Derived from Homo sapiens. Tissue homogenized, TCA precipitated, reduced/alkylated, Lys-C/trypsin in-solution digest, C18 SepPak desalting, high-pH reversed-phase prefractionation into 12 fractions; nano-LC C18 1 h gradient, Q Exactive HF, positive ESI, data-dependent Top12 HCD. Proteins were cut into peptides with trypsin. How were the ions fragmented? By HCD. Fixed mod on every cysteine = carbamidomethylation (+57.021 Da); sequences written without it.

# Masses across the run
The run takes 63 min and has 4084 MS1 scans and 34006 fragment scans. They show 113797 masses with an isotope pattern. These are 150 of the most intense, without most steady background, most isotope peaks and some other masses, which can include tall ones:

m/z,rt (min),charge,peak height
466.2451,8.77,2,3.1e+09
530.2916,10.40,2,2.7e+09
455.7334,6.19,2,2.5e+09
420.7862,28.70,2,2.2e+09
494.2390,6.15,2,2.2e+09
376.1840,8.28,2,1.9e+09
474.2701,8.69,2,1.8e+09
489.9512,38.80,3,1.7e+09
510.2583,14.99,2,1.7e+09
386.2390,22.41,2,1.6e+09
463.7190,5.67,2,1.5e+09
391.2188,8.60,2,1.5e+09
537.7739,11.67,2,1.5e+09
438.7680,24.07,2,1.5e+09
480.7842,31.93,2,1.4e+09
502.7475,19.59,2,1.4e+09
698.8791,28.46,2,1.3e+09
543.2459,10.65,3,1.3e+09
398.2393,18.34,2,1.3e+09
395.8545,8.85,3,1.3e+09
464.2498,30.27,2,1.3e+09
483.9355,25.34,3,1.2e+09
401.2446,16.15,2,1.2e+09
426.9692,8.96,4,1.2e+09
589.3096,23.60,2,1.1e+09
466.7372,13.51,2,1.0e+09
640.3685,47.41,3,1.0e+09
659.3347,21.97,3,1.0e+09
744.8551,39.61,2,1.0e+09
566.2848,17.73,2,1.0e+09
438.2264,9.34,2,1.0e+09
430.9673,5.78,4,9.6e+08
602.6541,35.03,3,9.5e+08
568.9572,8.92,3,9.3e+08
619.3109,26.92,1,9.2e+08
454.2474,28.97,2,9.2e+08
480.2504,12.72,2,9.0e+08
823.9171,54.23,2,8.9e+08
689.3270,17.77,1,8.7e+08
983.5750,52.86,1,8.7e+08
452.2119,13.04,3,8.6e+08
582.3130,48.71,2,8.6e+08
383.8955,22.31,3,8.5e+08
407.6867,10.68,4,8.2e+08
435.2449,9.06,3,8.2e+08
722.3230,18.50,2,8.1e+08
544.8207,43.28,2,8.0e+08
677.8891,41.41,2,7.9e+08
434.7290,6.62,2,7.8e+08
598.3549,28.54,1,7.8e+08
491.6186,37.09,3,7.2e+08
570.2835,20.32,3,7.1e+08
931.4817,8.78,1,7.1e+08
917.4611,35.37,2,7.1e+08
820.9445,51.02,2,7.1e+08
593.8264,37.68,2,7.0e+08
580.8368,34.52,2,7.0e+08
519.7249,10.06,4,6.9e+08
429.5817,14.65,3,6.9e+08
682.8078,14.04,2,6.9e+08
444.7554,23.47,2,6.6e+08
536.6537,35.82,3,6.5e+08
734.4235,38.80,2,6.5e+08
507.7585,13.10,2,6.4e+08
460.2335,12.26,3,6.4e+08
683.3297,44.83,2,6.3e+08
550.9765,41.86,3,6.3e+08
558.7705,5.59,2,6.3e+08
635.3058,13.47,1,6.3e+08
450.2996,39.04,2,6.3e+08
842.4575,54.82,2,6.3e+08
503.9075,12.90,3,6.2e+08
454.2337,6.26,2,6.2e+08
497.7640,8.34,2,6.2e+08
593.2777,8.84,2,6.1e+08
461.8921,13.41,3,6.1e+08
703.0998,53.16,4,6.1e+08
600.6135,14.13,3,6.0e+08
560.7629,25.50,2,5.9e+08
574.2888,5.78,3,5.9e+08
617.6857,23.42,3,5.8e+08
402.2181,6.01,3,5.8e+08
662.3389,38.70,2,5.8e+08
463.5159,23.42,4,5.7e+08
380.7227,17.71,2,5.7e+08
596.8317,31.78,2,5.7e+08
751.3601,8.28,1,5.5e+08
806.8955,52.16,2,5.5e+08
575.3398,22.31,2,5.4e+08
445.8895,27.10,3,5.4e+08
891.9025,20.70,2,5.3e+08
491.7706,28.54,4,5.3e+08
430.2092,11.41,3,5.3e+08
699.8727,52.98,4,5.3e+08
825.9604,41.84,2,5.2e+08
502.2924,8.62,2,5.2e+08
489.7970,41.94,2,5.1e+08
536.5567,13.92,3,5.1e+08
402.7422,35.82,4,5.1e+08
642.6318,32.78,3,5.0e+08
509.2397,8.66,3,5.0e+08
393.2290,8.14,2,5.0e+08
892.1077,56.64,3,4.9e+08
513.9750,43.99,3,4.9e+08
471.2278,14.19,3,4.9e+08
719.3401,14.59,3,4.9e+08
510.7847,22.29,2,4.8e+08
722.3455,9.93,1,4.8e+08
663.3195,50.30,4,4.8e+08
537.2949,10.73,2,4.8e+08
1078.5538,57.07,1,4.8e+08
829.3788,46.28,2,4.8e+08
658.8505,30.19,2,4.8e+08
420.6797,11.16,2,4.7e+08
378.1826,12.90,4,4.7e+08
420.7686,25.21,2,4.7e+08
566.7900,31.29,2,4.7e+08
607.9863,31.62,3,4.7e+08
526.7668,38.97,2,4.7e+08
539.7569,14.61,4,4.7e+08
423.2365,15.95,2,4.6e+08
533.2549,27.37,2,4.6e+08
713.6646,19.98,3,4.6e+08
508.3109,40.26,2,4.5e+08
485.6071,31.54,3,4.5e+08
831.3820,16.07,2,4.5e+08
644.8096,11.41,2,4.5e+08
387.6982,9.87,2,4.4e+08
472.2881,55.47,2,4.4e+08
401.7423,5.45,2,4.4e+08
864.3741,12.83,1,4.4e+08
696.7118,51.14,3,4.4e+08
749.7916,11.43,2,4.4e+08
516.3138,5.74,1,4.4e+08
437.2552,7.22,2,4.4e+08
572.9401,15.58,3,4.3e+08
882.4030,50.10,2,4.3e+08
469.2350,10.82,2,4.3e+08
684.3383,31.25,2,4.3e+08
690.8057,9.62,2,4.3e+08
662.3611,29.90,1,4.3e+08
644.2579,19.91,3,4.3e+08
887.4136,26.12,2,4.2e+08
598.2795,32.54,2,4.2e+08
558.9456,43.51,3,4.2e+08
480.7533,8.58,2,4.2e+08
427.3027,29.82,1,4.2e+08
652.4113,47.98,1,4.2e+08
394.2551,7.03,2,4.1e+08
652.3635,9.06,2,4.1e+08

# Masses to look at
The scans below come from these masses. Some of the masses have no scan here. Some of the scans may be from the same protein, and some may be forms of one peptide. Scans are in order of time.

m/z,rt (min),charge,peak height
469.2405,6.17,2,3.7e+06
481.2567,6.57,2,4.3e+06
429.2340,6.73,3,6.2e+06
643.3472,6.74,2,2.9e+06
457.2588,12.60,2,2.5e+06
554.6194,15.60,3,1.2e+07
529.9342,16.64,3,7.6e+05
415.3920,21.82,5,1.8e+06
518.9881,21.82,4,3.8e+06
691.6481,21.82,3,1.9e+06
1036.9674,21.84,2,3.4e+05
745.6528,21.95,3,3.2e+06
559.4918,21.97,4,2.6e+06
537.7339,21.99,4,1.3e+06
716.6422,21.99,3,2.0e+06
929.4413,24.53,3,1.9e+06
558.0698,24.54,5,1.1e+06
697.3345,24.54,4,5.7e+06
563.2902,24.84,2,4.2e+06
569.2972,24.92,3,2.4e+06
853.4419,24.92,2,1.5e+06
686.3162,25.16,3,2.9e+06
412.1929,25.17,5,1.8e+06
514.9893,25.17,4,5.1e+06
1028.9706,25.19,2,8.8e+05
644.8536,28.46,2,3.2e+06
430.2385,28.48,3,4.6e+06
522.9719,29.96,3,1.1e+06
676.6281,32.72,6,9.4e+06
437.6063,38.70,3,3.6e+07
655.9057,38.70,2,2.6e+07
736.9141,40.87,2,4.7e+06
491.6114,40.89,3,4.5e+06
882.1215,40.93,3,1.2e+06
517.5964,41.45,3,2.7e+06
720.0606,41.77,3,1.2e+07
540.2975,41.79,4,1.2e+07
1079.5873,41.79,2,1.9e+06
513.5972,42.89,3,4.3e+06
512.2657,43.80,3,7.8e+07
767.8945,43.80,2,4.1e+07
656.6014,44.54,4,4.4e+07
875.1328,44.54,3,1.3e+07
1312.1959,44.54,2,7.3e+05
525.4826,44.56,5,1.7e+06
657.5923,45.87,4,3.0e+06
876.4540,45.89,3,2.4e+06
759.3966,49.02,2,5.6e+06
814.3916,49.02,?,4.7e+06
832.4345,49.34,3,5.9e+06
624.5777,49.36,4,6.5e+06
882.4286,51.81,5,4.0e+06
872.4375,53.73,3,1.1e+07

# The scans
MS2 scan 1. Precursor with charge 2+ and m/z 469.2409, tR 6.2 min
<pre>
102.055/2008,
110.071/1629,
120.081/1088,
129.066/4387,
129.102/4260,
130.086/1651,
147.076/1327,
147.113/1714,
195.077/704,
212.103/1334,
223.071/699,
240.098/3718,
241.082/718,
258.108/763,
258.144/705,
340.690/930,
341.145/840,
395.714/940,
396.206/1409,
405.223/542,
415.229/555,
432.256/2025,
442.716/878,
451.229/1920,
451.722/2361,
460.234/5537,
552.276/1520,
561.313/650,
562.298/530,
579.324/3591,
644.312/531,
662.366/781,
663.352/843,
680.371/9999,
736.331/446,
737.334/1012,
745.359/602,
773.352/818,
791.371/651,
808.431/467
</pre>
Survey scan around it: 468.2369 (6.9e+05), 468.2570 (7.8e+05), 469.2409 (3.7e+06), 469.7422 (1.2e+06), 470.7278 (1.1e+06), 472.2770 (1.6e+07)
Candidate peptides:
1. EQTFREK - 0.99
Fragment assignments: a1 102.055 | imm. F 120.081 | y1-H2O 129.102 | y1-NH3 130.086 | y1 147.113 | b2-H2O 240.098 | b2-NH3 241.082 | b2 258.108 | y2-H2O 258.144 | y5²⁺ 340.690 | b3-H2O 341.145 | y6-H2O²⁺ 395.714 | y6-NH3²⁺ 396.206 | internal-TFR 405.223 | y3-NH3 415.229 | y3 432.256 | parent-H2O²⁺ 460.234 | y4-H2O 561.313 | y4-NH3 562.298 | y4 579.324 | b5-H2O 644.312 | y5-H2O 662.366 | y5-NH3 663.352 | y5 680.371 | b6-H2O 773.352 | b6 791.371 | y6 808.431

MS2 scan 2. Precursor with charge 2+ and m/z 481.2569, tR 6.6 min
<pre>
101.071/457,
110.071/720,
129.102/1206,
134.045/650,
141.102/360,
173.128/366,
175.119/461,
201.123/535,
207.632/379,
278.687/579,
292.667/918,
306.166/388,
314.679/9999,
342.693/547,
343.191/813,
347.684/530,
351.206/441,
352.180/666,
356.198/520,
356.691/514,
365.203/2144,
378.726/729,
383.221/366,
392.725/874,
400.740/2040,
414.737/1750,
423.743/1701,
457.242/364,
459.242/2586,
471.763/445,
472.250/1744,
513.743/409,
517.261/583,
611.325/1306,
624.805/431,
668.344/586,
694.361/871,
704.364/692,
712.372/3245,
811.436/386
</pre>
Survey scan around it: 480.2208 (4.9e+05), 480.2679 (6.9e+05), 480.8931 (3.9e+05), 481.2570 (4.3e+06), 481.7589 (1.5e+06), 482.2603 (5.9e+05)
Candidate peptides: no reliable match

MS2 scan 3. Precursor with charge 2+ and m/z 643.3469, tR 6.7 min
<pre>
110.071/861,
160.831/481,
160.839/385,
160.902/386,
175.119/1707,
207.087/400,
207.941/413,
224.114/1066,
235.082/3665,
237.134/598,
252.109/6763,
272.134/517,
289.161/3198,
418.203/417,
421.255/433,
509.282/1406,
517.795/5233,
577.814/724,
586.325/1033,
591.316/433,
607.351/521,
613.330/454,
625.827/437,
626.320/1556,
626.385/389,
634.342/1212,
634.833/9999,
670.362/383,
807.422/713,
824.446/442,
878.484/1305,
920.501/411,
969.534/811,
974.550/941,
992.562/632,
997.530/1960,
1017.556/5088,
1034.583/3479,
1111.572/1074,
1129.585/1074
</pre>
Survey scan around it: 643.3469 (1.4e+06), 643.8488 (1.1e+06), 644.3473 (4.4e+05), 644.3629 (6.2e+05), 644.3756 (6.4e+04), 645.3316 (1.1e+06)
Candidate peptides:
1. NHPLHIRENR - 0.99
Fragment assignments: imm. H 110.071 | y1 175.119 | a2 224.114 | b2-NH3 235.082 | b2 252.109 | y2-NH3 272.134 | y2 289.161 | y3 418.203 | y8-NH3²⁺ 509.282 | y8²⁺ 517.795 | y9-NH3²⁺ 577.814 | y9²⁺ 586.325 | parent-H2O²⁺ 634.342 | parent-NH3²⁺ 634.833 | y5-NH3 670.362 | y6-NH3 807.422 | y6 824.446 | y7-NH3 920.501 | a8 969.534 | b8 997.530 | y8-NH3 1017.556 | y8 1034.583 | b9 1111.572

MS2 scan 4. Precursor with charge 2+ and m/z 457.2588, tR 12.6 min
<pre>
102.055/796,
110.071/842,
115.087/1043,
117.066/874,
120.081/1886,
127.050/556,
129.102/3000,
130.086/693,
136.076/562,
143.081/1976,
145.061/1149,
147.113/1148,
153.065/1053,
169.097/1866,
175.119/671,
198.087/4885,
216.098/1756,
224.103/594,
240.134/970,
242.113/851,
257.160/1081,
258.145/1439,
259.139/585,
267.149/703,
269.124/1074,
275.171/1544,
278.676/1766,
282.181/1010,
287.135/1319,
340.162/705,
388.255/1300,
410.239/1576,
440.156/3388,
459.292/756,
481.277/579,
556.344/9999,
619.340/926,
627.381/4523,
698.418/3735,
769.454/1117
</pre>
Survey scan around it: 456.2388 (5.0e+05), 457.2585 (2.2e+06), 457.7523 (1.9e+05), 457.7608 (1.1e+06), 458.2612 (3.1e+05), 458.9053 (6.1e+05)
Candidate peptides:
1. GSAAAPALQK - 0.99
Fragment assignments: internal-AA-CO 115.087 | a2 117.066 | b2-H2O 127.050 | y1-H2O 129.102 | y1-NH3 130.086 | internal-AA 143.081 | b2 145.061 | y1 147.113 | internal-AP 169.097 | b3-H2O 198.087 | b3 216.098 | internal-AAP 240.134 | y2-H2O 257.160 | y2-NH3 258.145 | a4 259.139 | b4-H2O 269.124 | y2 275.171 | y5²⁺ 278.676 | internal-PAL 282.181 | b4 287.135 | b5-H2O 340.162 | y3 388.255 | internal-PALQ 410.239 | y4 459.292 | y5 556.344 | y6 627.381 | y7 698.418 | y8 769.454

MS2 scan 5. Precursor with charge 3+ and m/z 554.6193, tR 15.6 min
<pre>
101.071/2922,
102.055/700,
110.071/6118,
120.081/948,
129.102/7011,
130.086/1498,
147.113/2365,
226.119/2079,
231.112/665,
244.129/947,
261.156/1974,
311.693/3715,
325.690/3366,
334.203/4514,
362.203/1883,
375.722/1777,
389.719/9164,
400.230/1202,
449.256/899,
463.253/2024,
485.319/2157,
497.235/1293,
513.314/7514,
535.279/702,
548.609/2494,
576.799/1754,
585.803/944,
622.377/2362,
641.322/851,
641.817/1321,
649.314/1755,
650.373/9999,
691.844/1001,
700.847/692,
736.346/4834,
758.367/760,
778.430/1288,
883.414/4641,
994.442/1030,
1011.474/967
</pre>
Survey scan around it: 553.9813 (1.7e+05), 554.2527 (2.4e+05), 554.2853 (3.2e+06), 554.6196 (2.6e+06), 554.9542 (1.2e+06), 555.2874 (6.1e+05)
Candidate peptides: no reliable match

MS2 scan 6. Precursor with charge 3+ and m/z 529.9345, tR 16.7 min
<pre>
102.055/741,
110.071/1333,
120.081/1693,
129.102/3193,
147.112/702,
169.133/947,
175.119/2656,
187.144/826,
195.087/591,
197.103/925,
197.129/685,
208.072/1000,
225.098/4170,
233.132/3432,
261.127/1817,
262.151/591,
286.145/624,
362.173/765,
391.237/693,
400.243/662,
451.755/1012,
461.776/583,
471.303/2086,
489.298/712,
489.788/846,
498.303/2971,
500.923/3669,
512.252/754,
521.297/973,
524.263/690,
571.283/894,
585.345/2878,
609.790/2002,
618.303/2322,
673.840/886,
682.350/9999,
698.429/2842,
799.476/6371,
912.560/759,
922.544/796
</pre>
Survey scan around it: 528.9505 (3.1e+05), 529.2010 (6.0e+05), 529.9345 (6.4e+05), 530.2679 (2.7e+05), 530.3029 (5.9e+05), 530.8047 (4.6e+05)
Candidate peptides:
1. SHKW[+31.9898]DRELISER - 0.40
Fragment assignments: imm. E 102.055 | imm. H 110.071 | y1 175.119 | a2 197.103 | b2 225.098 | y7²⁺ 451.755 | y11³⁺ 500.923 | parent-NH3³⁺ 524.263 | y9-NH3²⁺ 609.790 | y9²⁺ 618.303 | y10-NH3²⁺ 673.840 | y10²⁺ 682.350

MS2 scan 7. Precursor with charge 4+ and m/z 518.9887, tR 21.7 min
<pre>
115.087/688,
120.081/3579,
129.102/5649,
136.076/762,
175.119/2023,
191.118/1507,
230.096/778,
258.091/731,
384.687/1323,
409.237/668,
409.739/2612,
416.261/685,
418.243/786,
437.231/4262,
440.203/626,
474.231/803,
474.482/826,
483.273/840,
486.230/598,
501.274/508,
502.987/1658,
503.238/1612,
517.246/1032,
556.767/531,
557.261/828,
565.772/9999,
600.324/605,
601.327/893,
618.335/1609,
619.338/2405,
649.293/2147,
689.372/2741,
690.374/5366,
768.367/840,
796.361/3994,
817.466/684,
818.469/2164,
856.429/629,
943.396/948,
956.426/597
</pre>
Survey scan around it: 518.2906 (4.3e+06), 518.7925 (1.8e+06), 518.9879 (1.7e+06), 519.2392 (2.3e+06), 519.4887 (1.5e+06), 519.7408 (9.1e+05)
Candidate peptides:
1. DVRDYFM[+15.9949]PCPGRGHGHR - 0.90
Fragment assignments: imm. F 120.081 | imm. Y 136.076 | y1 175.119 | internal-PC-CO 230.096 | internal-PC 258.091 | y8²⁺ 437.231 | b4 486.230 | parent-CH4SO⁴⁺ 502.987 | parent-CH4SO⁴⁺ isotope 503.238 | y9²⁺ 517.246 | y10-NH3²⁺ 557.261 | y10²⁺ 565.772 | b5 649.293 | a6 768.367 | b6 796.361 | y8-NH3 856.429 | b7 943.396

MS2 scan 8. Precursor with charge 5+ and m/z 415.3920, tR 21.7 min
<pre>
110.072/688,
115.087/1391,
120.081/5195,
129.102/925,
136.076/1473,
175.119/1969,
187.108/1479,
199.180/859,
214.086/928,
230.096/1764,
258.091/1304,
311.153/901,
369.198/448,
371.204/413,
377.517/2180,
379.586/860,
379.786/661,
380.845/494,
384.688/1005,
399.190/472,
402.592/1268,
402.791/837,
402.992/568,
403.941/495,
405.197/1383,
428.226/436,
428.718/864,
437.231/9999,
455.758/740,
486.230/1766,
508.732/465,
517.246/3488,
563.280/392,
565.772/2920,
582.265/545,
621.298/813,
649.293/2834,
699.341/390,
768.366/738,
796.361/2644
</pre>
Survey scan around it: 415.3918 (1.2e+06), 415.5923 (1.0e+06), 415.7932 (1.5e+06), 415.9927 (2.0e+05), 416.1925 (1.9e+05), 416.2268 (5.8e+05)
Same neutral mass as scan 7, at another charge and at about the same time. Shared peaks include that scan's b4, b5, b6, y1, y8²⁺, y9²⁺ and y10²⁺.
Candidate peptides:
1. DVRDYFM[+15.9949]PCPGRGHGHR - 0.99
Fragment assignments: imm. H 110.072 | imm. F 120.081 | imm. Y 136.076 | y1 175.119 | a2 187.108 | internal-PC-CO 230.096 | internal-PC 258.091 | y3 369.198 | b3 371.204 | y10³⁺ 377.517 | parent-CH4SO⁵⁺ 402.592 | parent-CH4SO⁵⁺ isotope 402.791 | parent-CH4SO⁵⁺ 2nd isotope 402.992 | y8-NH3²⁺ 428.718 | y8²⁺ 437.231 | b4 486.230 | y9-NH3²⁺ 508.732 | y9²⁺ 517.246 | y5 563.280 | y10²⁺ 565.772 | internal-RDYF 582.265 | a5 621.298 | b5 649.293 | a6 768.366 | b6 796.361

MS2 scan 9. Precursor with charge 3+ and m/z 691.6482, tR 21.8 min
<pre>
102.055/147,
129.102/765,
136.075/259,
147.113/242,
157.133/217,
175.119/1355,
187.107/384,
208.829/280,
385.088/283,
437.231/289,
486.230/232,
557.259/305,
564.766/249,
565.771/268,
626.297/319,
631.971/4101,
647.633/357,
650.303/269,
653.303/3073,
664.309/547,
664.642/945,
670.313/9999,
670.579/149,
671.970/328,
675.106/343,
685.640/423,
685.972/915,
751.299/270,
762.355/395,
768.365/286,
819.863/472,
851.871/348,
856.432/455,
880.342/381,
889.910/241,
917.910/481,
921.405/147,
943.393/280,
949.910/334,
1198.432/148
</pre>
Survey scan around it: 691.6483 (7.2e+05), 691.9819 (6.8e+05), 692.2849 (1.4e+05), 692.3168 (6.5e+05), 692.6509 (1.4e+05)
The same neutral mass as scan 8, at another charge and at about the same time. The peaks in common include that scan's b4, y1, y8²⁺ and y10²⁺.
Candidate peptides:
1. DVRDYFM[+15.9949]PCPGRGHGHR - 0.90
Fragment assignments: imm. Y 136.075 | y1 175.119 | a2 187.107 | y8²⁺ 437.231 | b4 486.230 | y10-NH3²⁺ 557.259 | y10²⁺ 565.771 | y16³⁺ 653.303 | parent-CH4SO³⁺ 670.313 | parent-H2O³⁺ 685.640 | parent-NH3³⁺ 685.972 | y14-CH4SO²⁺ 819.863 | y14²⁺ 851.871 | y8-NH3 856.432 | y15-NH3²⁺ 921.405 | b7 943.393 | b16²⁺ 949.910

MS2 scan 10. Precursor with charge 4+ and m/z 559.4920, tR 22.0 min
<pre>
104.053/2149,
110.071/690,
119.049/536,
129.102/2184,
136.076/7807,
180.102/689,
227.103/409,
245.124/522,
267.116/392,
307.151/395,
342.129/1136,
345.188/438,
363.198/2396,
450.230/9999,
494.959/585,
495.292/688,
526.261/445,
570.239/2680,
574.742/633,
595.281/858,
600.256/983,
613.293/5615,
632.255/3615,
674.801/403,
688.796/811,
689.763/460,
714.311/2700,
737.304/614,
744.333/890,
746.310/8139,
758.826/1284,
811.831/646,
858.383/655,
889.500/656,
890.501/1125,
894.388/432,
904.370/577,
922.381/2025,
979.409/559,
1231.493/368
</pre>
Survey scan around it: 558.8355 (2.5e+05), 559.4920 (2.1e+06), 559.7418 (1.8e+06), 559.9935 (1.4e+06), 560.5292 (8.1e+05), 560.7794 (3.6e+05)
Candidate peptides:
1. LM[+15.9949]DHGQSHPEDIDMYSTRS - 0.99
Fragment assignments: imm. M 104.053 | imm. H 110.071 | imm. Y 136.076 | internal-PE 227.103 | y2-NH3 245.124 | y5²⁺ 307.151 | internal-PED 342.129 | y3-H2O 345.188 | y3 363.198 | y4 450.230 | internal-PEDID 570.239 | b10²⁺ 574.742 | y5-H2O 595.281 | y5 613.293 | b11²⁺ 632.255 | b12²⁺ 688.796 | b13-H2O²⁺ 737.304 | y6 744.333 | b13²⁺ 746.310 | b14²⁺ 811.831 | b8-CH4SO 858.383 | a8 894.388 | b8-H2O 904.370 | b8 922.381 | y17-NH3²⁺ 979.409

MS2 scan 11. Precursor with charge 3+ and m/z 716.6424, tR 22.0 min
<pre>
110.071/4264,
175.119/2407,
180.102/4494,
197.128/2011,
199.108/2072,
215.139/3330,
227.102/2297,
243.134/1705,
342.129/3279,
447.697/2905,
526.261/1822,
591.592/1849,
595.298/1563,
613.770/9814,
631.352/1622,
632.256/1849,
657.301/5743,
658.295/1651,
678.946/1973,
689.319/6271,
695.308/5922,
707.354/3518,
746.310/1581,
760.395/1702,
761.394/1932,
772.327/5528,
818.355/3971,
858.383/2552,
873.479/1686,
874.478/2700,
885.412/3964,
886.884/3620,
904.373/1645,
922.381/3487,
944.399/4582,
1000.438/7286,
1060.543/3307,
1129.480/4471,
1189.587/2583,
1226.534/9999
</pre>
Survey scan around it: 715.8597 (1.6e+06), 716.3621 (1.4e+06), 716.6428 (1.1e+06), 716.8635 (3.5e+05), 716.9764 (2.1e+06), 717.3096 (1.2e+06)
Against scan 10, this peptide measures about 87.03 Da lighter. The peaks in common include that scan's b8, b11²⁺ and b13²⁺. Shifted by that mass: scan 10's y5 to 526.261 (y4 here), y6 to 657.301 (y5 here).
Candidate peptides:
1. LM[+15.9949]DHGQSHPEDIDMYSTR - 0.99
Fragment assignments: imm. H 110.071 | y1 175.119 | b2-CH4SO 197.128 | internal-PE-CO 199.108 | internal-PE 227.102 | internal-PED 342.129 | y4 526.261 | y15³⁺ 591.592 | y10²⁺ 613.770 | b11²⁺ 632.256 | y5 657.301 | y17³⁺ 678.946 | parent-CH4SO³⁺ 695.308 | b13²⁺ 746.310 | y6 772.327 | y14²⁺ 818.355 | b8-CH4SO 858.383 | y7 885.412 | y15²⁺ 886.884 | b8-H2O 904.373 | b8 922.381 | y16²⁺ 944.399 | y8 1000.438 | y9 1129.480 | y10 1226.534

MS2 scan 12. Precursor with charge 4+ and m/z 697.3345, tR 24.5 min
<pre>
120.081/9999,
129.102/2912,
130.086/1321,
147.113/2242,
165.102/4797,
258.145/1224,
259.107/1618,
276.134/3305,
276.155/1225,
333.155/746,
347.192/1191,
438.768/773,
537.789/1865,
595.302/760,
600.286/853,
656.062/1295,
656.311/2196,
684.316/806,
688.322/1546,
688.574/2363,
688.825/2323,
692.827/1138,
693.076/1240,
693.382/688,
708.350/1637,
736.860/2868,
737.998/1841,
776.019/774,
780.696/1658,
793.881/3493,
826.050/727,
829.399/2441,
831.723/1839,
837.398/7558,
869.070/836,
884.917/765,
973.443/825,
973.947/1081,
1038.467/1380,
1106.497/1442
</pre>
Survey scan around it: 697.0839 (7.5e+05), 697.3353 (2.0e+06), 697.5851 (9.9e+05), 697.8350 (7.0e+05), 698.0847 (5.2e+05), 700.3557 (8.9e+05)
Candidate peptides:
1. FQGIKHECQANGPEDLNRACIAEK via the M+1 peak - 0.99
Fragment assignments: imm. F 120.081 | y1-H2O 129.102 | y1-NH3 130.086 | y1 147.113 | y2-H2O 258.145 | b2-NH3 259.107 | b2 276.134 | y2 276.155 | b3 333.155 | y3 347.192 | y9²⁺ 537.789 | y10²⁺ 595.302 | b10²⁺ 600.286 | parent-NH3⁴⁺ 692.827 | parent-NH3⁴⁺ isotope 693.076 | b6-H2O 693.382 | y12²⁺ 708.350 | y13²⁺ 736.860 | y19³⁺ 737.998 | b20³⁺ 776.019 | y20³⁺ 780.696 | y14²⁺ 793.881 | y15²⁺ 829.399 | b22³⁺ 837.398 | y16-NH3²⁺ 884.917 | y17²⁺ 973.443 | y17²⁺ isotope 973.947 | y19²⁺ 1106.497

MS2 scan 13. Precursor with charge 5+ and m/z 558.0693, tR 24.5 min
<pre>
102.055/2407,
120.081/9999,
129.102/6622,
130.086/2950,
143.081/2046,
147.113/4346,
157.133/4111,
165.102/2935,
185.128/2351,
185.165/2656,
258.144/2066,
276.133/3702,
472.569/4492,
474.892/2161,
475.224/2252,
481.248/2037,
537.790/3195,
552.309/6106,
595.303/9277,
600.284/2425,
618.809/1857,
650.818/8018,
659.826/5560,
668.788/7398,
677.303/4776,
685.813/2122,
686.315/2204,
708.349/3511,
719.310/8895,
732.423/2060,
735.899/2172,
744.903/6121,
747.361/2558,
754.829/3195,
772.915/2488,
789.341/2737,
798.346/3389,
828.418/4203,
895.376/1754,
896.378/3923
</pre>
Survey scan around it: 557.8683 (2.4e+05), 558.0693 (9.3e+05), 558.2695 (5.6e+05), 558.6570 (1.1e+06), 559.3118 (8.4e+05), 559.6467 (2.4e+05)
Candidate peptides:
1. FQGIKHECQANGPEDLNRACIAEK via the M+1 peak - 0.90
Fragment assignments: imm. E 102.055 | imm. F 120.081 | y1-H2O 129.102 | y1-NH3 130.086 | y1 147.113 | internal-IA-CO 157.133 | internal-IA 185.128 | y2-H2O 258.144 | b2 276.133 | y12³⁺ 472.569 | y8²⁺ 481.248 | y9²⁺ 537.790 | y10²⁺ 595.303 | b10²⁺ 600.284 | y11-H2O²⁺ 650.818 | y11²⁺ 659.826 | b12-NH3²⁺ 677.303 | b12²⁺ 685.813 | b12²⁺ isotope 686.315 | y12²⁺ 708.349

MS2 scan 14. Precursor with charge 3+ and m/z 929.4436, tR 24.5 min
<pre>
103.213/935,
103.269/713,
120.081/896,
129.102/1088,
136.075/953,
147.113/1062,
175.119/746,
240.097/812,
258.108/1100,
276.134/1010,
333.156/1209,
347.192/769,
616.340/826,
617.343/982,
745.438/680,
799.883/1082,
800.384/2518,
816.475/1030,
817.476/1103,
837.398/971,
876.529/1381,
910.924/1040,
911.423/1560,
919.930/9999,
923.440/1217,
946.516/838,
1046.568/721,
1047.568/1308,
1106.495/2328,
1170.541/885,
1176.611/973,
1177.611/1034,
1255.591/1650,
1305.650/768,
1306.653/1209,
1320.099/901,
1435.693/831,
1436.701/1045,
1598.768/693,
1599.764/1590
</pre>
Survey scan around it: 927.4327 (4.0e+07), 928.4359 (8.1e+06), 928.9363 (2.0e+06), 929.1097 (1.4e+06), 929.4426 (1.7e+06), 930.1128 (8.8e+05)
Candidate peptides:
1. FQGIKHECQANGPEDLNRACIAEK via the M+1 peak - 0.90
Fragment assignments: imm. F 120.081 | y1-H2O 129.102 | y1 147.113 | b2 276.134 | b3 333.156 | y3 347.192 | y22³⁺ 837.398 | parent-NH3³⁺ 923.440 | y19²⁺ 1106.495 | y20²⁺ 1170.541 | b22²⁺ 1255.591 | b23²⁺ 1320.099

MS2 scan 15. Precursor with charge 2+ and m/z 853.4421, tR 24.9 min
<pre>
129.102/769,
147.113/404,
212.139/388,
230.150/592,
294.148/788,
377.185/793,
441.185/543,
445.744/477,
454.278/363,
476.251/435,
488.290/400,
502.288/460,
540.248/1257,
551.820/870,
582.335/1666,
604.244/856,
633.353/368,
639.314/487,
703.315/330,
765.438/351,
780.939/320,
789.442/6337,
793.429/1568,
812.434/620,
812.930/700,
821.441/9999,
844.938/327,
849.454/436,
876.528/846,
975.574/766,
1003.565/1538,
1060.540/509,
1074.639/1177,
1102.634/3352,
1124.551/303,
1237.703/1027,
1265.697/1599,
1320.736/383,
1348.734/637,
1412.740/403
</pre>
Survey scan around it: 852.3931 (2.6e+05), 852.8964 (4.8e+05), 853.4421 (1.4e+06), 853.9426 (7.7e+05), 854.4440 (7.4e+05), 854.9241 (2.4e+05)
Candidate peptides:
1. RTPVQPNPIVYM[+15.9949]M[+15.9949]K - 0.99
Fragment assignments: y1-H2O 129.102 | y1 147.113 | y2-CH4SO 230.150 | y2 294.148 | y3-CH4SO 377.185 | y3 441.185 | b8²⁺ 445.744 | b4 454.278 | b9²⁺ 502.288 | y4-CH4SO 540.248 | b10²⁺ 551.820 | b5 582.335 | y4 604.244 | b11²⁺ 633.353 | y5-CH4SO 639.314 | y5 703.315 | a7 765.438 | b7 793.429 | parent-CH4SO²⁺ 821.441 | y7-CH4SO 849.454 | a9 975.574 | b9 1003.565 | a10 1074.639 | b10 1102.634 | y9 1124.551 | a11 1237.703 | b11 1265.697 | b12-CH4SO 1348.734 | b12 1412.740

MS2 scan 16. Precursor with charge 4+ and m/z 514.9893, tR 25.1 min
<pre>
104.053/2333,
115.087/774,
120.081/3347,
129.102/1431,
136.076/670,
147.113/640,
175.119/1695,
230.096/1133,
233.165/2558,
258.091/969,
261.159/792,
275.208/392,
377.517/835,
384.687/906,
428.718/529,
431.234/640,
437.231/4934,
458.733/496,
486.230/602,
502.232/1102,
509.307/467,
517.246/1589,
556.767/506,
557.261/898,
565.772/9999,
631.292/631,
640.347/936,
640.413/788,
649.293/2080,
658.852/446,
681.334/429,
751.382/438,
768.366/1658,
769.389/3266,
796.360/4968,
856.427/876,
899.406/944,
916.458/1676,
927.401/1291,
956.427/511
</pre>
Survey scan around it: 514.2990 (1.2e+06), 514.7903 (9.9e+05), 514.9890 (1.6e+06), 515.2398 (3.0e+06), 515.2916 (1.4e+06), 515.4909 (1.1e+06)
Compared with scan 9, the neutral mass is about 15.99 Da lighter. Recurring here: that scan's b4, y1, y8²⁺ and y10²⁺. Moved by the same mass: scan 9's b7 to 927.401.
Candidate peptides:
1. DVRDYFMPCPGRGHGHR - 0.90
Fragment assignments: imm. M 104.053 | imm. F 120.081 | imm. Y 136.076 | y1 175.119 | internal-PC-CO 230.096 | internal-PC 258.091 | y10³⁺ 377.517 | y8-NH3²⁺ 428.718 | y8²⁺ 437.231 | b4 486.230 | y9²⁺ 517.246 | y10-NH3²⁺ 557.261 | y10²⁺ 565.772 | y11²⁺ 631.292 | b5 649.293 | a6 768.366 | b6 796.360 | y8-NH3 856.427 | a7 899.406 | b7 927.401

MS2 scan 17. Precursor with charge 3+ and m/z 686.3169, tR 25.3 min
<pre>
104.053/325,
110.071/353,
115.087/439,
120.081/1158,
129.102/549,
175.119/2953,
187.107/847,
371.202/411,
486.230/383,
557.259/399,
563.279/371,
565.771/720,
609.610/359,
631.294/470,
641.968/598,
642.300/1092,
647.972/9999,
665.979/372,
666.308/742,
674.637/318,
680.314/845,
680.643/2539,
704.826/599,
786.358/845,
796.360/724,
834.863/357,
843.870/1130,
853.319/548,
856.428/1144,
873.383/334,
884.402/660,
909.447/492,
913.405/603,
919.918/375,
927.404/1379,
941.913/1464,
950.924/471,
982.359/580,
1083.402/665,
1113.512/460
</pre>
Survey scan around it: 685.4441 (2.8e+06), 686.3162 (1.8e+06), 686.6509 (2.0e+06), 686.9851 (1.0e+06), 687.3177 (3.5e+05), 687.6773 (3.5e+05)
The same neutral mass as scan 16, at another charge and at about the same time. Recurring here: scan 16's b4, b6, b7, y1, y10²⁺ and y11²⁺.
Candidate peptides:
1. DVRDYFMPCPGRGHGHR - 0.99
Fragment assignments: imm. M 104.053 | imm. H 110.071 | imm. F 120.081 | y1 175.119 | a2 187.107 | b3 371.202 | b4 486.230 | y10-NH3²⁺ 557.259 | y5 563.279 | y10²⁺ 565.771 | y11²⁺ 631.294 | y16³⁺ 647.972 | parent-H2O³⁺ 680.314 | parent-NH3³⁺ 680.643 | y12²⁺ 704.826 | y13²⁺ 786.358 | b6 796.360 | y14-H2O²⁺ 834.863 | y14²⁺ 843.870 | y8-NH3 856.428 | b15²⁺ 873.383 | y15-NH3²⁺ 913.405 | b7 927.404 | b16²⁺ 941.913 | y10-NH3 1113.512

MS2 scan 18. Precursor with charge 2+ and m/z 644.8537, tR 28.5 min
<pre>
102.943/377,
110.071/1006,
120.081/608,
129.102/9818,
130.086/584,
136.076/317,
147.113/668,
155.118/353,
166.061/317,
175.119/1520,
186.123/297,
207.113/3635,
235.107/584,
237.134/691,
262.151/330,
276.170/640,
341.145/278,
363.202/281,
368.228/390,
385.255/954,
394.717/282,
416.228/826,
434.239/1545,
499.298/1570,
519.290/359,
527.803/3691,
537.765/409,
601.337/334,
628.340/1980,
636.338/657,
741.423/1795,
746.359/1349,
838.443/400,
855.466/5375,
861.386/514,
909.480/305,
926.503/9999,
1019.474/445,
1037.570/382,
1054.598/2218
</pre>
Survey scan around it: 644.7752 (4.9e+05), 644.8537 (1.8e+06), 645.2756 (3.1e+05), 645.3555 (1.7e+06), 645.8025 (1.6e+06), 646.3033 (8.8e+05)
Candidate peptides:
1. SFKANLENPIR - 0.99
Fragment assignments: imm. F 120.081 | y1 175.119 | a2 207.113 | b2 235.107 | internal-FK 276.170 | internal-ENP 341.145 | b3 363.202 | y3-NH3 368.228 | y3 385.255 | b4-H2O 416.228 | b4 434.239 | y4 499.298 | y9-NH3²⁺ 519.290 | y9²⁺ 527.803 | y10²⁺ 601.337 | y5 628.340 | parent-NH3²⁺ 636.338 | y6 741.423 | y7-NH3 838.443 | y7 855.466 | y8-NH3 909.480 | y8 926.503 | y9-NH3 1037.570 | y9 1054.598

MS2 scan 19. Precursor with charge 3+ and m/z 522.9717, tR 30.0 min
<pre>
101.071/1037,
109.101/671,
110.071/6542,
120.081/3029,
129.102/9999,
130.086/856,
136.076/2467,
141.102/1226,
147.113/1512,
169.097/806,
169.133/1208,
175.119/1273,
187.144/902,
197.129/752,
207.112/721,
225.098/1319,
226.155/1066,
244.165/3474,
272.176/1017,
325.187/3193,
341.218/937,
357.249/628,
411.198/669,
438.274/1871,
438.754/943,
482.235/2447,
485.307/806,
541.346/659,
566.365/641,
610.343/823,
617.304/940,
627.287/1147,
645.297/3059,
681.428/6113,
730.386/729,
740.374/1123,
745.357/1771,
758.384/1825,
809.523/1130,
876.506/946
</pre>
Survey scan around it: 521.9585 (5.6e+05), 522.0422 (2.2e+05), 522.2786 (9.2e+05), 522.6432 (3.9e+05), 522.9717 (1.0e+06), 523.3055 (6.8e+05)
Candidate peptides:
1. HSSVAYLKPVQLPK - 0.99
Fragment assignments: imm. Q 101.071 | imm. H 110.071 | y1-H2O 129.102 | y1-NH3 130.086 | imm. Y 136.076 | y1 147.113 | internal-PV-CO 169.133 | internal-PV 197.129 | b2 225.098 | y2-H2O 226.155 | y2 244.165 | internal-PVQ 325.187 | y6²⁺ 341.218 | y3 357.249 | b4 411.198 | internal-PVQL 438.274 | b5 482.235 | y4 485.307 | a6 617.304 | b6-H2O 627.287 | b6 645.297 | y6 681.428 | a7 730.386 | b7-H2O 740.374 | b7 758.384 | y7 809.523

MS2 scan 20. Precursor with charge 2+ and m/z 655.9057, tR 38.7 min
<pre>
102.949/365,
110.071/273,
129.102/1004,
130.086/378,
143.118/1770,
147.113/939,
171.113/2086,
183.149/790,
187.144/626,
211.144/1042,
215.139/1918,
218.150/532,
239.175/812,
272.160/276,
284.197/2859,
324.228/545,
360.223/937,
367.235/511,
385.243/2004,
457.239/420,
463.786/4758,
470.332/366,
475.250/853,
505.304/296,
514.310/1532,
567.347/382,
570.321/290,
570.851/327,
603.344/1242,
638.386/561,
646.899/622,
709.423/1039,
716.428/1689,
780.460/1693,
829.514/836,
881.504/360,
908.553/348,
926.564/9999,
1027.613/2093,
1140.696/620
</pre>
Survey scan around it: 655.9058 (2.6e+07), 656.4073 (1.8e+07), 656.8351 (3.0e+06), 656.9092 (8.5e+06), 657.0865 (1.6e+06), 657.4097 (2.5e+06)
Candidate peptides:
1. GLLTPIIKDAAAK - 0.99
Fragment assignments: y1-H2O 129.102 | y1-NH3 130.086 | a2 143.118 | y1 147.113 | b2 171.113 | internal-PI-CO 183.149 | internal-LT-CO 187.144 | internal-PI 211.144 | internal-LT 215.139 | y2 218.150 | y3-NH3 272.160 | b3 284.197 | internal-PII 324.228 | y4 360.223 | b4-H2O 367.235 | b4 385.243 | y5-H2O 457.239 | y9²⁺ 463.786 | y5 475.250 | y10-H2O²⁺ 505.304 | y10²⁺ 514.310 | internal-PIIKD 567.347 | y11²⁺ 570.851 | y6 603.344 | internal-PIIKDA 638.386 | parent-H2O²⁺ 646.899 | y7 716.428 | y8 829.514 | y9-H2O 908.553 | y9 926.564 | y10 1027.613 | y11 1140.696

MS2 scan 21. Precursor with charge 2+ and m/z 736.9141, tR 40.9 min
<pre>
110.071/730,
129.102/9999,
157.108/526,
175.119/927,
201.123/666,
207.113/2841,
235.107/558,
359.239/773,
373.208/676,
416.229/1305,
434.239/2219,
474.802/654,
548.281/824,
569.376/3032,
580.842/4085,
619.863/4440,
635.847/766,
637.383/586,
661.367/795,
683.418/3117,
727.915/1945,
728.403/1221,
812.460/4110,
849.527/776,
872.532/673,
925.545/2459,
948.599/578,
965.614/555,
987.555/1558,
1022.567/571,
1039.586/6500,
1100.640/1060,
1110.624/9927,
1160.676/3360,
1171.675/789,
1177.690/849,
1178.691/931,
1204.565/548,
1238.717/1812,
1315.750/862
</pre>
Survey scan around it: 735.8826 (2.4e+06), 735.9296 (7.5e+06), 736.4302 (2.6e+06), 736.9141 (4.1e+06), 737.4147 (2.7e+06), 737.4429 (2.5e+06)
Compared with scan 18, the neutral mass is about 184.12 Da heavier. Shared peaks include scan 18's b2 and b4. Moved by the same mass: scan 18's y1 to 359.239 (y3 here), y3 to 569.376 (y5 here), y4 to 683.418 (y6 here), y5 to 812.460 (y7 here), y6 to 925.545 (y8 here).
Candidate peptides:
1. SFKANLENPIRLA - 0.99
Fragment assignments: a2 207.113 | b2 235.107 | y3 359.239 | b4-H2O 416.229 | b4 434.239 | b5 548.281 | y5 569.376 | y11²⁺ 619.863 | b11²⁺ 635.847 | b6 661.367 | y6 683.418 | parent-NH3²⁺ 728.403 | y7 812.460 | y8 925.545 | y9-NH3 1022.567 | y9 1039.586 | y10 1110.624 | y11 1238.717

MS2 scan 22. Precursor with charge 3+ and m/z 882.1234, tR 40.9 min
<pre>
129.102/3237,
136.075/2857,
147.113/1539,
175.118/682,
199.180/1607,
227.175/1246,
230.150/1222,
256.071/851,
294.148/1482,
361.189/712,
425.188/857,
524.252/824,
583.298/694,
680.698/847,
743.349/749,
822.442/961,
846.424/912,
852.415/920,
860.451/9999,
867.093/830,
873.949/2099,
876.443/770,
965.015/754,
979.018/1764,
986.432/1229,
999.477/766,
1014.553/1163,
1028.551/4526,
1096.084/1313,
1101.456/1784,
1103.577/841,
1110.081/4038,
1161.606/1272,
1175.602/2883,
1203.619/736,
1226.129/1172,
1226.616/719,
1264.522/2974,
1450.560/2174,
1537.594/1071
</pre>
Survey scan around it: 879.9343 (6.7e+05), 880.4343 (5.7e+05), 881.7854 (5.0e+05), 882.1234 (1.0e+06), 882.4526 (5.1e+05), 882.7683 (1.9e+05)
Candidate peptides:
1. DVYPEPPRRTPVQPNPIVYMM[+15.9949]K via the M+1 peak - 0.85
Fragment assignments: y1-H2O 129.102 | imm. Y 136.075 | y1 147.113 | y2-CH4SO 230.150 | y2 294.148 | y3-CH4SO 361.189 | y3 425.188 | y4-CH4SO 524.252 | parent-CH4SO³⁺ 860.451 | b15²⁺ 873.949 | b17²⁺ 979.018 | b18²⁺ 1028.551 | b19²⁺ 1110.081 | b20²⁺ 1175.602

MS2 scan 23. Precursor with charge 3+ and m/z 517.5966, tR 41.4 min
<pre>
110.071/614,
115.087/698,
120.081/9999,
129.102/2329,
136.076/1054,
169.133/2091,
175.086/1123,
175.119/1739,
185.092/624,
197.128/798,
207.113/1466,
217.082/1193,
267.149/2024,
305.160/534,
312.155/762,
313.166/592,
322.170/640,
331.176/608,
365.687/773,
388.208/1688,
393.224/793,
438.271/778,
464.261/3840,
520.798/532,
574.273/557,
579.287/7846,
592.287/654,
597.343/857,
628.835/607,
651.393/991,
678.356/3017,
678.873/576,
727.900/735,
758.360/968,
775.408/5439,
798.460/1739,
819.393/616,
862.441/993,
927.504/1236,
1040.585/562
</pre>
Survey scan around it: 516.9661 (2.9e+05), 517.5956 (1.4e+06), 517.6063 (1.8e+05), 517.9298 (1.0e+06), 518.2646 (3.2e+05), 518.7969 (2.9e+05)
Candidate peptides:
1. W[+15.9949]KNFPSPVDAAFR - 0.70
Fragment assignments: imm. F 120.081 | internal-PV-CO 169.133 | a1 175.086 | y1 175.119 | internal-PS 185.092 | internal-PV 197.128 | y2-NH3 305.160 | internal-PVD 312.155 | b2-H2O 313.166 | b2 331.176 | y7²⁺ 388.208 | y3 393.224 | y4 464.261 | b4-H2O 574.273 | y5 579.287 | b4 592.287 | y6 678.356 | b6-H2O 758.360 | y7 775.408 | y8 862.441

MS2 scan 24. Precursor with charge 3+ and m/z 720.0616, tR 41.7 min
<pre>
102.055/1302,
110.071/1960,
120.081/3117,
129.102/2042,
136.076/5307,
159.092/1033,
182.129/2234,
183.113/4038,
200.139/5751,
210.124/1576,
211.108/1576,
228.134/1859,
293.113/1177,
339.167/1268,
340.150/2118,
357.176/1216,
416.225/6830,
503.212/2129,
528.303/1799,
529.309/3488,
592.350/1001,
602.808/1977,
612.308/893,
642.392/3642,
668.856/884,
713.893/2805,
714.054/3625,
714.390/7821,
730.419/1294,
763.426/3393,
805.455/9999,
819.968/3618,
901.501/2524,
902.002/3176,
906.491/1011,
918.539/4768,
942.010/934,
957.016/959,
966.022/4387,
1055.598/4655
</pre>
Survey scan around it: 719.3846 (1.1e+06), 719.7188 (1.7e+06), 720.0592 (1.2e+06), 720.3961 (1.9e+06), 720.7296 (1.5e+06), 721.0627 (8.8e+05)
Candidate peptides:
1. QVEYLVNEKHIYLLPSGR - 0.99
Fragment assignments: imm. E 102.055 | imm. H 110.071 | imm. Y 136.076 | a2 200.139 | b2-H2O 210.124 | b2-NH3 211.108 | b2 228.134 | internal-EY 293.113 | b3-H2O 339.167 | b3-NH3 340.150 | b3 357.176 | y4 416.225 | b4-NH3 503.212 | y9²⁺ 528.303 | y5 529.309 | y10²⁺ 592.350 | b10-NH3²⁺ 612.308 | y6 642.392 | y12²⁺ 713.893 | parent-H2O³⁺ 714.054 | parent-NH3³⁺ 714.390 | y13²⁺ 763.426 | y7 805.455 | y14²⁺ 819.968 | y15²⁺ 901.501 | y15²⁺ isotope 902.002 | y8 918.539 | y16-H2O²⁺ 957.016 | y16²⁺ 966.022 | y9 1055.598

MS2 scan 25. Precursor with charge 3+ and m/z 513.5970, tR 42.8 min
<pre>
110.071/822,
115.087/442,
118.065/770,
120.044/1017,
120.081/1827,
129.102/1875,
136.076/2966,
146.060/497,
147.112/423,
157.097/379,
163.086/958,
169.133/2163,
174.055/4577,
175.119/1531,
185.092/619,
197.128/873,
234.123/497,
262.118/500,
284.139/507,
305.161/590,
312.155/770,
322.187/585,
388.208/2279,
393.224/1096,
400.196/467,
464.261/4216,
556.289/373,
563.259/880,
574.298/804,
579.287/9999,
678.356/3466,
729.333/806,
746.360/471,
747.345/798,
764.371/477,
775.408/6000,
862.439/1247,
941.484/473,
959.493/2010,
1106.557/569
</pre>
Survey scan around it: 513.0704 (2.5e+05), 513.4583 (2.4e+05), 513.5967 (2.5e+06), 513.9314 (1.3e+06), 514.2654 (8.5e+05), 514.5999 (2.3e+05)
Candidate peptides:
1. W[+3.9949]KNFPSPVDAAFR - 0.90
Fragment assignments: imm. F 120.081 | internal-PS-CO 157.097 | a1 163.086 | internal-PV-CO 169.133 | y1 175.119 | internal-PS 185.092 | internal-PV 197.128 | internal-NF-CO 234.123 | internal-NF 262.118 | y2-NH3 305.161 | internal-PVD 312.155 | y2 322.187 | y7²⁺ 388.208 | y3 393.224 | y4 464.261 | b4-NH3 563.259 | y5 579.287 | y6 678.356 | b6-H2O 746.360 | b6-NH3 747.345 | b6 764.371 | y7 775.408 | y8 862.439 | y9-H2O 941.484 | y9 959.493 | y10 1106.557

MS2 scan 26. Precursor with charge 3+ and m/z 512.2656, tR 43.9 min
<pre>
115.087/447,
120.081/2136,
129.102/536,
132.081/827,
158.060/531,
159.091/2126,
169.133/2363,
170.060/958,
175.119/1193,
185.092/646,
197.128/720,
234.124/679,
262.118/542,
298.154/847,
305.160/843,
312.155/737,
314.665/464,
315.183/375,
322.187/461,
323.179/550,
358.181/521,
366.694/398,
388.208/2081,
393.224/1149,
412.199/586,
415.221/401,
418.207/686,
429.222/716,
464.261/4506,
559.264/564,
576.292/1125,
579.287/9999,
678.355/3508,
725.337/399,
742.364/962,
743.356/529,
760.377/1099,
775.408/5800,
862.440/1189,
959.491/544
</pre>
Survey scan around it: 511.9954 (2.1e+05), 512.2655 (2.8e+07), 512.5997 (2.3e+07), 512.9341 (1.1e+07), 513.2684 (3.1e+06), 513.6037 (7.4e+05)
Compared with scan 25, the neutral mass is about 3.99 Da lighter. Recurring here: that scan's y3, y4, y5, y6, y7, y7²⁺, y8 and y9. Moved by the same mass: that scan's b6 to 760.377.
Candidate peptides:
1. WKNFPSPVDAAFR - 0.99
Fragment assignments: imm. F 120.081 | imm. W 159.091 | internal-PV-CO 169.133 | y1 175.119 | internal-PS 185.092 | internal-PV 197.128 | internal-NF-CO 234.124 | internal-NF 262.118 | b2-NH3 298.154 | y2-NH3 305.160 | internal-PVD 312.155 | b2 315.183 | y2 322.187 | y7²⁺ 388.208 | y3 393.224 | b3-NH3 412.199 | b3 429.222 | y4 464.261 | b4-NH3 559.264 | b4 576.292 | y5 579.287 | y6 678.355 | b6-H2O 742.364 | b6-NH3 743.356 | b6 760.377 | y7 775.408 | y8 862.440 | y9 959.491

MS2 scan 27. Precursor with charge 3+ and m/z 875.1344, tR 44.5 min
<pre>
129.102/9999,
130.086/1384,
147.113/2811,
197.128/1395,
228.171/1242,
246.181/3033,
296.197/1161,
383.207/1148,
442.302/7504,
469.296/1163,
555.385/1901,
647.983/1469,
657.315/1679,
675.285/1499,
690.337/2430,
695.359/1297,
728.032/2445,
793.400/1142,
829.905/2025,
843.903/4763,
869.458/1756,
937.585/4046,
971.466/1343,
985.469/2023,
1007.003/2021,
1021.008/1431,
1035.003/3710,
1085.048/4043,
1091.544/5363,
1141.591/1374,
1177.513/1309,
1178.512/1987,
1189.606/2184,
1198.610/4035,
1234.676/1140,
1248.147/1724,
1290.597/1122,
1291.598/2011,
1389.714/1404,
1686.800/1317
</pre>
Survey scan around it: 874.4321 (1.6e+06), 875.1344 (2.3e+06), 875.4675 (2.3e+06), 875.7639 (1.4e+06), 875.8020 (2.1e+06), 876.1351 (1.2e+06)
Candidate peptides:
1. KVNLGVGAYRTDDCHPWVLPVVK - 0.99
Fragment assignments: y1-H2O 129.102 | y1-NH3 130.086 | y1 147.113 | internal-PV 197.128 | b2 228.171 | y2 246.181 | internal-PVV 296.197 | internal-PWV 383.207 | y4 442.302 | y8²⁺ 469.296 | y5 555.385 | b13²⁺ 695.359 | b15²⁺ 843.903 | parent-NH3³⁺ 869.458 | y8 937.585 | b17²⁺ 985.469 | y17²⁺ 1007.003 | b18²⁺ 1035.003 | y19²⁺ 1085.048 | b19²⁺ 1091.544 | y20²⁺ 1141.591 | b21²⁺ 1189.606 | y21²⁺ 1198.610 | y10 1234.676 | y22²⁺ 1248.147 | b13 1389.714 | b15 1686.800

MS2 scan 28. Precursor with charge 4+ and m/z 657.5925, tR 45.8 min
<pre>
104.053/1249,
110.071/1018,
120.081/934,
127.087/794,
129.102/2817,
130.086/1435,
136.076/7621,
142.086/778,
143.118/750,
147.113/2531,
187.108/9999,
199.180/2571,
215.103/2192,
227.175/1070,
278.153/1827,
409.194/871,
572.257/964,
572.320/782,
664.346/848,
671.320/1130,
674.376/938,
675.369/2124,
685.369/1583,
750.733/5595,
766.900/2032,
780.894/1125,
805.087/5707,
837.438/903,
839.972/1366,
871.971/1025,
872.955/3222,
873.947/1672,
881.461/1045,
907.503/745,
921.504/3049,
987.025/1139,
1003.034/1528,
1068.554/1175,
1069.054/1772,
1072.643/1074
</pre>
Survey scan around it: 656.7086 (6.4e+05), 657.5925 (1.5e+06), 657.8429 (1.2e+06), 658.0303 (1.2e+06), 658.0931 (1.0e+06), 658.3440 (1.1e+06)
Candidate peptides:
1. DVYPEPPRRTPVQPNPIVYMMK - 0.90
Fragment assignments: imm. M 104.053 | y1-H2O 129.102 | y1-NH3 130.086 | imm. Y 136.076 | y1 147.113 | a2 187.108 | b2 215.103 | y2 278.153 | y3 409.194 | y4 572.257 | y5 671.320 | y17³⁺ 675.369 | y19³⁺ 750.733 | y20³⁺ 805.087 | y14²⁺ 837.438 | b15²⁺ 873.947 | y7 881.461 | y18-NH3²⁺ 1068.554 | y18-NH3²⁺ isotope 1069.054

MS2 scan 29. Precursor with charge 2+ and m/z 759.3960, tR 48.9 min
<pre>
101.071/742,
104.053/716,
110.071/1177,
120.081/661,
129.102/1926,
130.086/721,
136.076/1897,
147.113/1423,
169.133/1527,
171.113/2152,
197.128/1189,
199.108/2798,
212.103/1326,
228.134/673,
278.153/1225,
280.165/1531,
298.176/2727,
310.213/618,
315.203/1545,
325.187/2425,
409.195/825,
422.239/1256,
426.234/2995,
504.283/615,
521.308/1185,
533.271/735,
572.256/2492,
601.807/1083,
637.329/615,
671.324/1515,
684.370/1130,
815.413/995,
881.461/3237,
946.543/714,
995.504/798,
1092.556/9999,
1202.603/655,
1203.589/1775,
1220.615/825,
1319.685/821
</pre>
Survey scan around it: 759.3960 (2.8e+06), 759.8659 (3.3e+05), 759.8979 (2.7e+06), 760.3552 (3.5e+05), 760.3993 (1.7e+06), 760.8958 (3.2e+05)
Relative to scan 28, this peptide measures about 1109.56 Da lighter. Shared peaks include scan 28's y1, y2, y3, y4, y5 and y7.
Candidate peptides:
1. TPVQPNPIVYMMK - 0.99
Fragment assignments: imm. Q 101.071 | imm. M 104.053 | y1-H2O 129.102 | y1-NH3 130.086 | imm. Y 136.076 | y1 147.113 | internal-PV-CO 169.133 | a2 171.113 | internal-PV 197.128 | b2 199.108 | internal-PN 212.103 | internal-VQ 228.134 | y2 278.153 | b3-H2O 280.165 | b3 298.176 | internal-PIV 310.213 | internal-PVQ 325.187 | y3 409.195 | internal-PVQP 422.239 | b4 426.234 | internal-PNPIV 521.308 | y4 572.256 | b6 637.329 | y5 671.324 | internal-PNPIVY 684.370 | y7 881.461 | b9 946.543 | y8 995.504 | y9 1092.556 | y10-NH3 1203.589 | y10 1220.615 | y11 1319.685

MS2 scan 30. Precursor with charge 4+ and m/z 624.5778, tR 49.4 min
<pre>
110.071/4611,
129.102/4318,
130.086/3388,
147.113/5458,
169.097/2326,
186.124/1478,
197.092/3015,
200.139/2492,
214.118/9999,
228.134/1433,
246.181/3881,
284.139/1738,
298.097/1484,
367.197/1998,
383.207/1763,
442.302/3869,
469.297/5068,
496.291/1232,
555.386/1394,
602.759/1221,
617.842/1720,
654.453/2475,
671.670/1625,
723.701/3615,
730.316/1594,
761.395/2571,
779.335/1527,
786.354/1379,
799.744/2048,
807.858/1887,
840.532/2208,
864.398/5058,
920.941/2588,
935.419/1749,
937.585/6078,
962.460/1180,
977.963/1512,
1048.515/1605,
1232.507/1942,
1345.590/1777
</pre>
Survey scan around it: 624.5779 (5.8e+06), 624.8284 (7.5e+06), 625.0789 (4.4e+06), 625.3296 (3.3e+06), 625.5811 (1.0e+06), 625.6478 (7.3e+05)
Compared with scan 27, this peptide measures about 128.10 Da lighter. Shared peaks include that scan's y1, y2, y4, y5, y8 and y8²⁺.
Candidate peptides:
1. VNLGVGAYRTDDCHPWVLPVVK - 0.99
Fragment assignments: imm. H 110.071 | y1-H2O 129.102 | y1-NH3 130.086 | y1 147.113 | a2 186.124 | b2-NH3 197.092 | internal-NL-CO 200.139 | b2 214.118 | internal-NL 228.134 | y2 246.181 | internal-PW 284.139 | internal-CH 298.097 | b4-NH3 367.197 | internal-PWV 383.207 | y4 442.302 | y8²⁺ 469.297 | internal-PWVL 496.291 | y5 555.386 | y10²⁺ 617.842 | y6 654.453 | y17³⁺ 671.670 | y19³⁺ 723.701 | y20³⁺ 761.395 | y7 840.532 | y8 937.585

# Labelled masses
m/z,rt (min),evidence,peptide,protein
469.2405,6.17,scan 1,EQTFREK,ILVBL
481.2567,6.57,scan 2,unknown,-
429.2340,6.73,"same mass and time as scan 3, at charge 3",NHPLHIRENR,ILVBL
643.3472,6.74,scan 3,NHPLHIRENR,ILVBL
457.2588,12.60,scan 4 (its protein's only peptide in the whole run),GSAAAPALQK,WARS2 (rests on one peptide)
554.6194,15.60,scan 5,unknown,-
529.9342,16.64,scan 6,SHKW[+31.9898]DRELISER (only a guess),"HPX, if the peptide is right"
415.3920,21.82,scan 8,DVRDYFM[+15.9949]PCPGRGHGHR,HPX
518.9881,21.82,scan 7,DVRDYFM[+15.9949]PCPGRGHGHR,HPX
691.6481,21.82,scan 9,DVRDYFM[+15.9949]PCPGRGHGHR,HPX
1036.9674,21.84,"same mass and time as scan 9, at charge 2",DVRDYFM[+15.9949]PCPGRGHGHR,HPX
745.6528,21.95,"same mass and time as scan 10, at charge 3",LM[+15.9949]DHGQSHPEDIDMYSTRS,APOOL
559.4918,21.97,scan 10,LM[+15.9949]DHGQSHPEDIDMYSTRS,APOOL
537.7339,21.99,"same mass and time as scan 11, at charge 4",LM[+15.9949]DHGQSHPEDIDMYSTR,APOOL
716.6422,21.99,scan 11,LM[+15.9949]DHGQSHPEDIDMYSTR,APOOL
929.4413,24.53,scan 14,FQGIKHECQANGPEDLNRACIAEK via the M+1 peak,DSTN
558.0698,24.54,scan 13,FQGIKHECQANGPEDLNRACIAEK via the M+1 peak,DSTN
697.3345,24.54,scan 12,FQGIKHECQANGPEDLNRACIAEK via the M+1 peak,DSTN
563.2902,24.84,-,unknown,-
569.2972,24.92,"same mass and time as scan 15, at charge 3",RTPVQPNPIVYM[+15.9949]M[+15.9949]K,NDUFB10
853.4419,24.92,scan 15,RTPVQPNPIVYM[+15.9949]M[+15.9949]K,NDUFB10
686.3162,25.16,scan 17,DVRDYFMPCPGRGHGHR,HPX
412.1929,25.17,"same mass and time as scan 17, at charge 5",DVRDYFMPCPGRGHGHR,HPX
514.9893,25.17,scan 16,DVRDYFMPCPGRGHGHR,HPX
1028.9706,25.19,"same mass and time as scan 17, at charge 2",DVRDYFMPCPGRGHGHR,HPX
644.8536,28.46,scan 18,SFKANLENPIR,PDHX
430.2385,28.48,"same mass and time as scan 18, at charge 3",SFKANLENPIR,PDHX
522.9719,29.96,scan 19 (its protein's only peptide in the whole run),HSSVAYLKPVQLPK,LMOD3 (rests on one peptide)
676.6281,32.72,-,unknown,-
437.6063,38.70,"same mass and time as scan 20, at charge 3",GLLTPIIKDAAAK,PDHX
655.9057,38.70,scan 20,GLLTPIIKDAAAK,PDHX
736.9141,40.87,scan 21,SFKANLENPIRLA,PDHX
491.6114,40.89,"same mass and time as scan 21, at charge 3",SFKANLENPIRLA,PDHX
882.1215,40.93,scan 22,DVYPEPPRRTPVQPNPIVYMM[+15.9949]K via the M+1 peak,NDUFB10
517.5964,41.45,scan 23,W[+15.9949]KNFPSPVDAAFR (uncertain),"HPX, if the peptide is right"
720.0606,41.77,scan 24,QVEYLVNEKHIYLLPSGR,GOT1
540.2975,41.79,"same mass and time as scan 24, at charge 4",QVEYLVNEKHIYLLPSGR,GOT1
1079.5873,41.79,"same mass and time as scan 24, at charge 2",QVEYLVNEKHIYLLPSGR,GOT1
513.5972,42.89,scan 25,W[+3.9949]KNFPSPVDAAFR,HPX
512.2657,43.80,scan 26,WKNFPSPVDAAFR,HPX
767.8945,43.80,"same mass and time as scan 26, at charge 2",WKNFPSPVDAAFR,HPX
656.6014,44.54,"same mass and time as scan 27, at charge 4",KVNLGVGAYRTDDCHPWVLPVVK,GOT1
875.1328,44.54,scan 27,KVNLGVGAYRTDDCHPWVLPVVK,GOT1
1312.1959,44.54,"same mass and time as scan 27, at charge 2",KVNLGVGAYRTDDCHPWVLPVVK,GOT1
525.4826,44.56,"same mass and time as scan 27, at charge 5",KVNLGVGAYRTDDCHPWVLPVVK,GOT1
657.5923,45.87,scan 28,DVYPEPPRRTPVQPNPIVYMMK,NDUFB10
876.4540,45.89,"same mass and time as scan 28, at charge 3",DVYPEPPRRTPVQPNPIVYMMK,NDUFB10
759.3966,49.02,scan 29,TPVQPNPIVYMMK,NDUFB10
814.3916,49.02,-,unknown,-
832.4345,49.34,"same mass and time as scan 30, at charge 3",VNLGVGAYRTDDCHPWVLPVVK,GOT1
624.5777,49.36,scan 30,VNLGVGAYRTDDCHPWVLPVVK,GOT1
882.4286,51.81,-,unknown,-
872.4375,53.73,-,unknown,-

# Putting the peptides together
- Scans 1 and 3: 2 peptides of 2-hydroxyacyl-CoA lyase 2 (ILVBL, A1L0T0). These scans cover residues 328-337 and 430-436 of its 632 residues.
- Scans 7, 8, 9, 16, 17, 25 and 26: 2 peptides of Hemopexin (HPX, P02790). These scans cover residues 90-102 and 223-239 of its 462 residues. Scans 6 and 23 may belong here too.
- Scans 10 and 11: 2 peptides of MICOS complex subunit MIC27 (APOOL, Q6UXV4). These scans cover residues 250-268 of its 268 residues.
- Scans 15, 22, 28 and 29: 3 peptides of NADH dehydrogenase [ubiquinone] 1 beta subcomplex subunit 10 (NDUFB10, O96000). These scans cover residues 8-29 of its 172 residues.
- Scans 18, 20 and 21: 3 peptides of Pyruvate dehydrogenase protein X component, mitochondrial (PDHX, O00330). These scans cover residues 372-384 and 489-501 of its 501 residues.
- Scans 24, 27 and 30: 3 peptides of Aspartate aminotransferase, cytoplasmic (GOT1, P17174). These scans cover residues 33-55 and 370-387 of its 413 residues.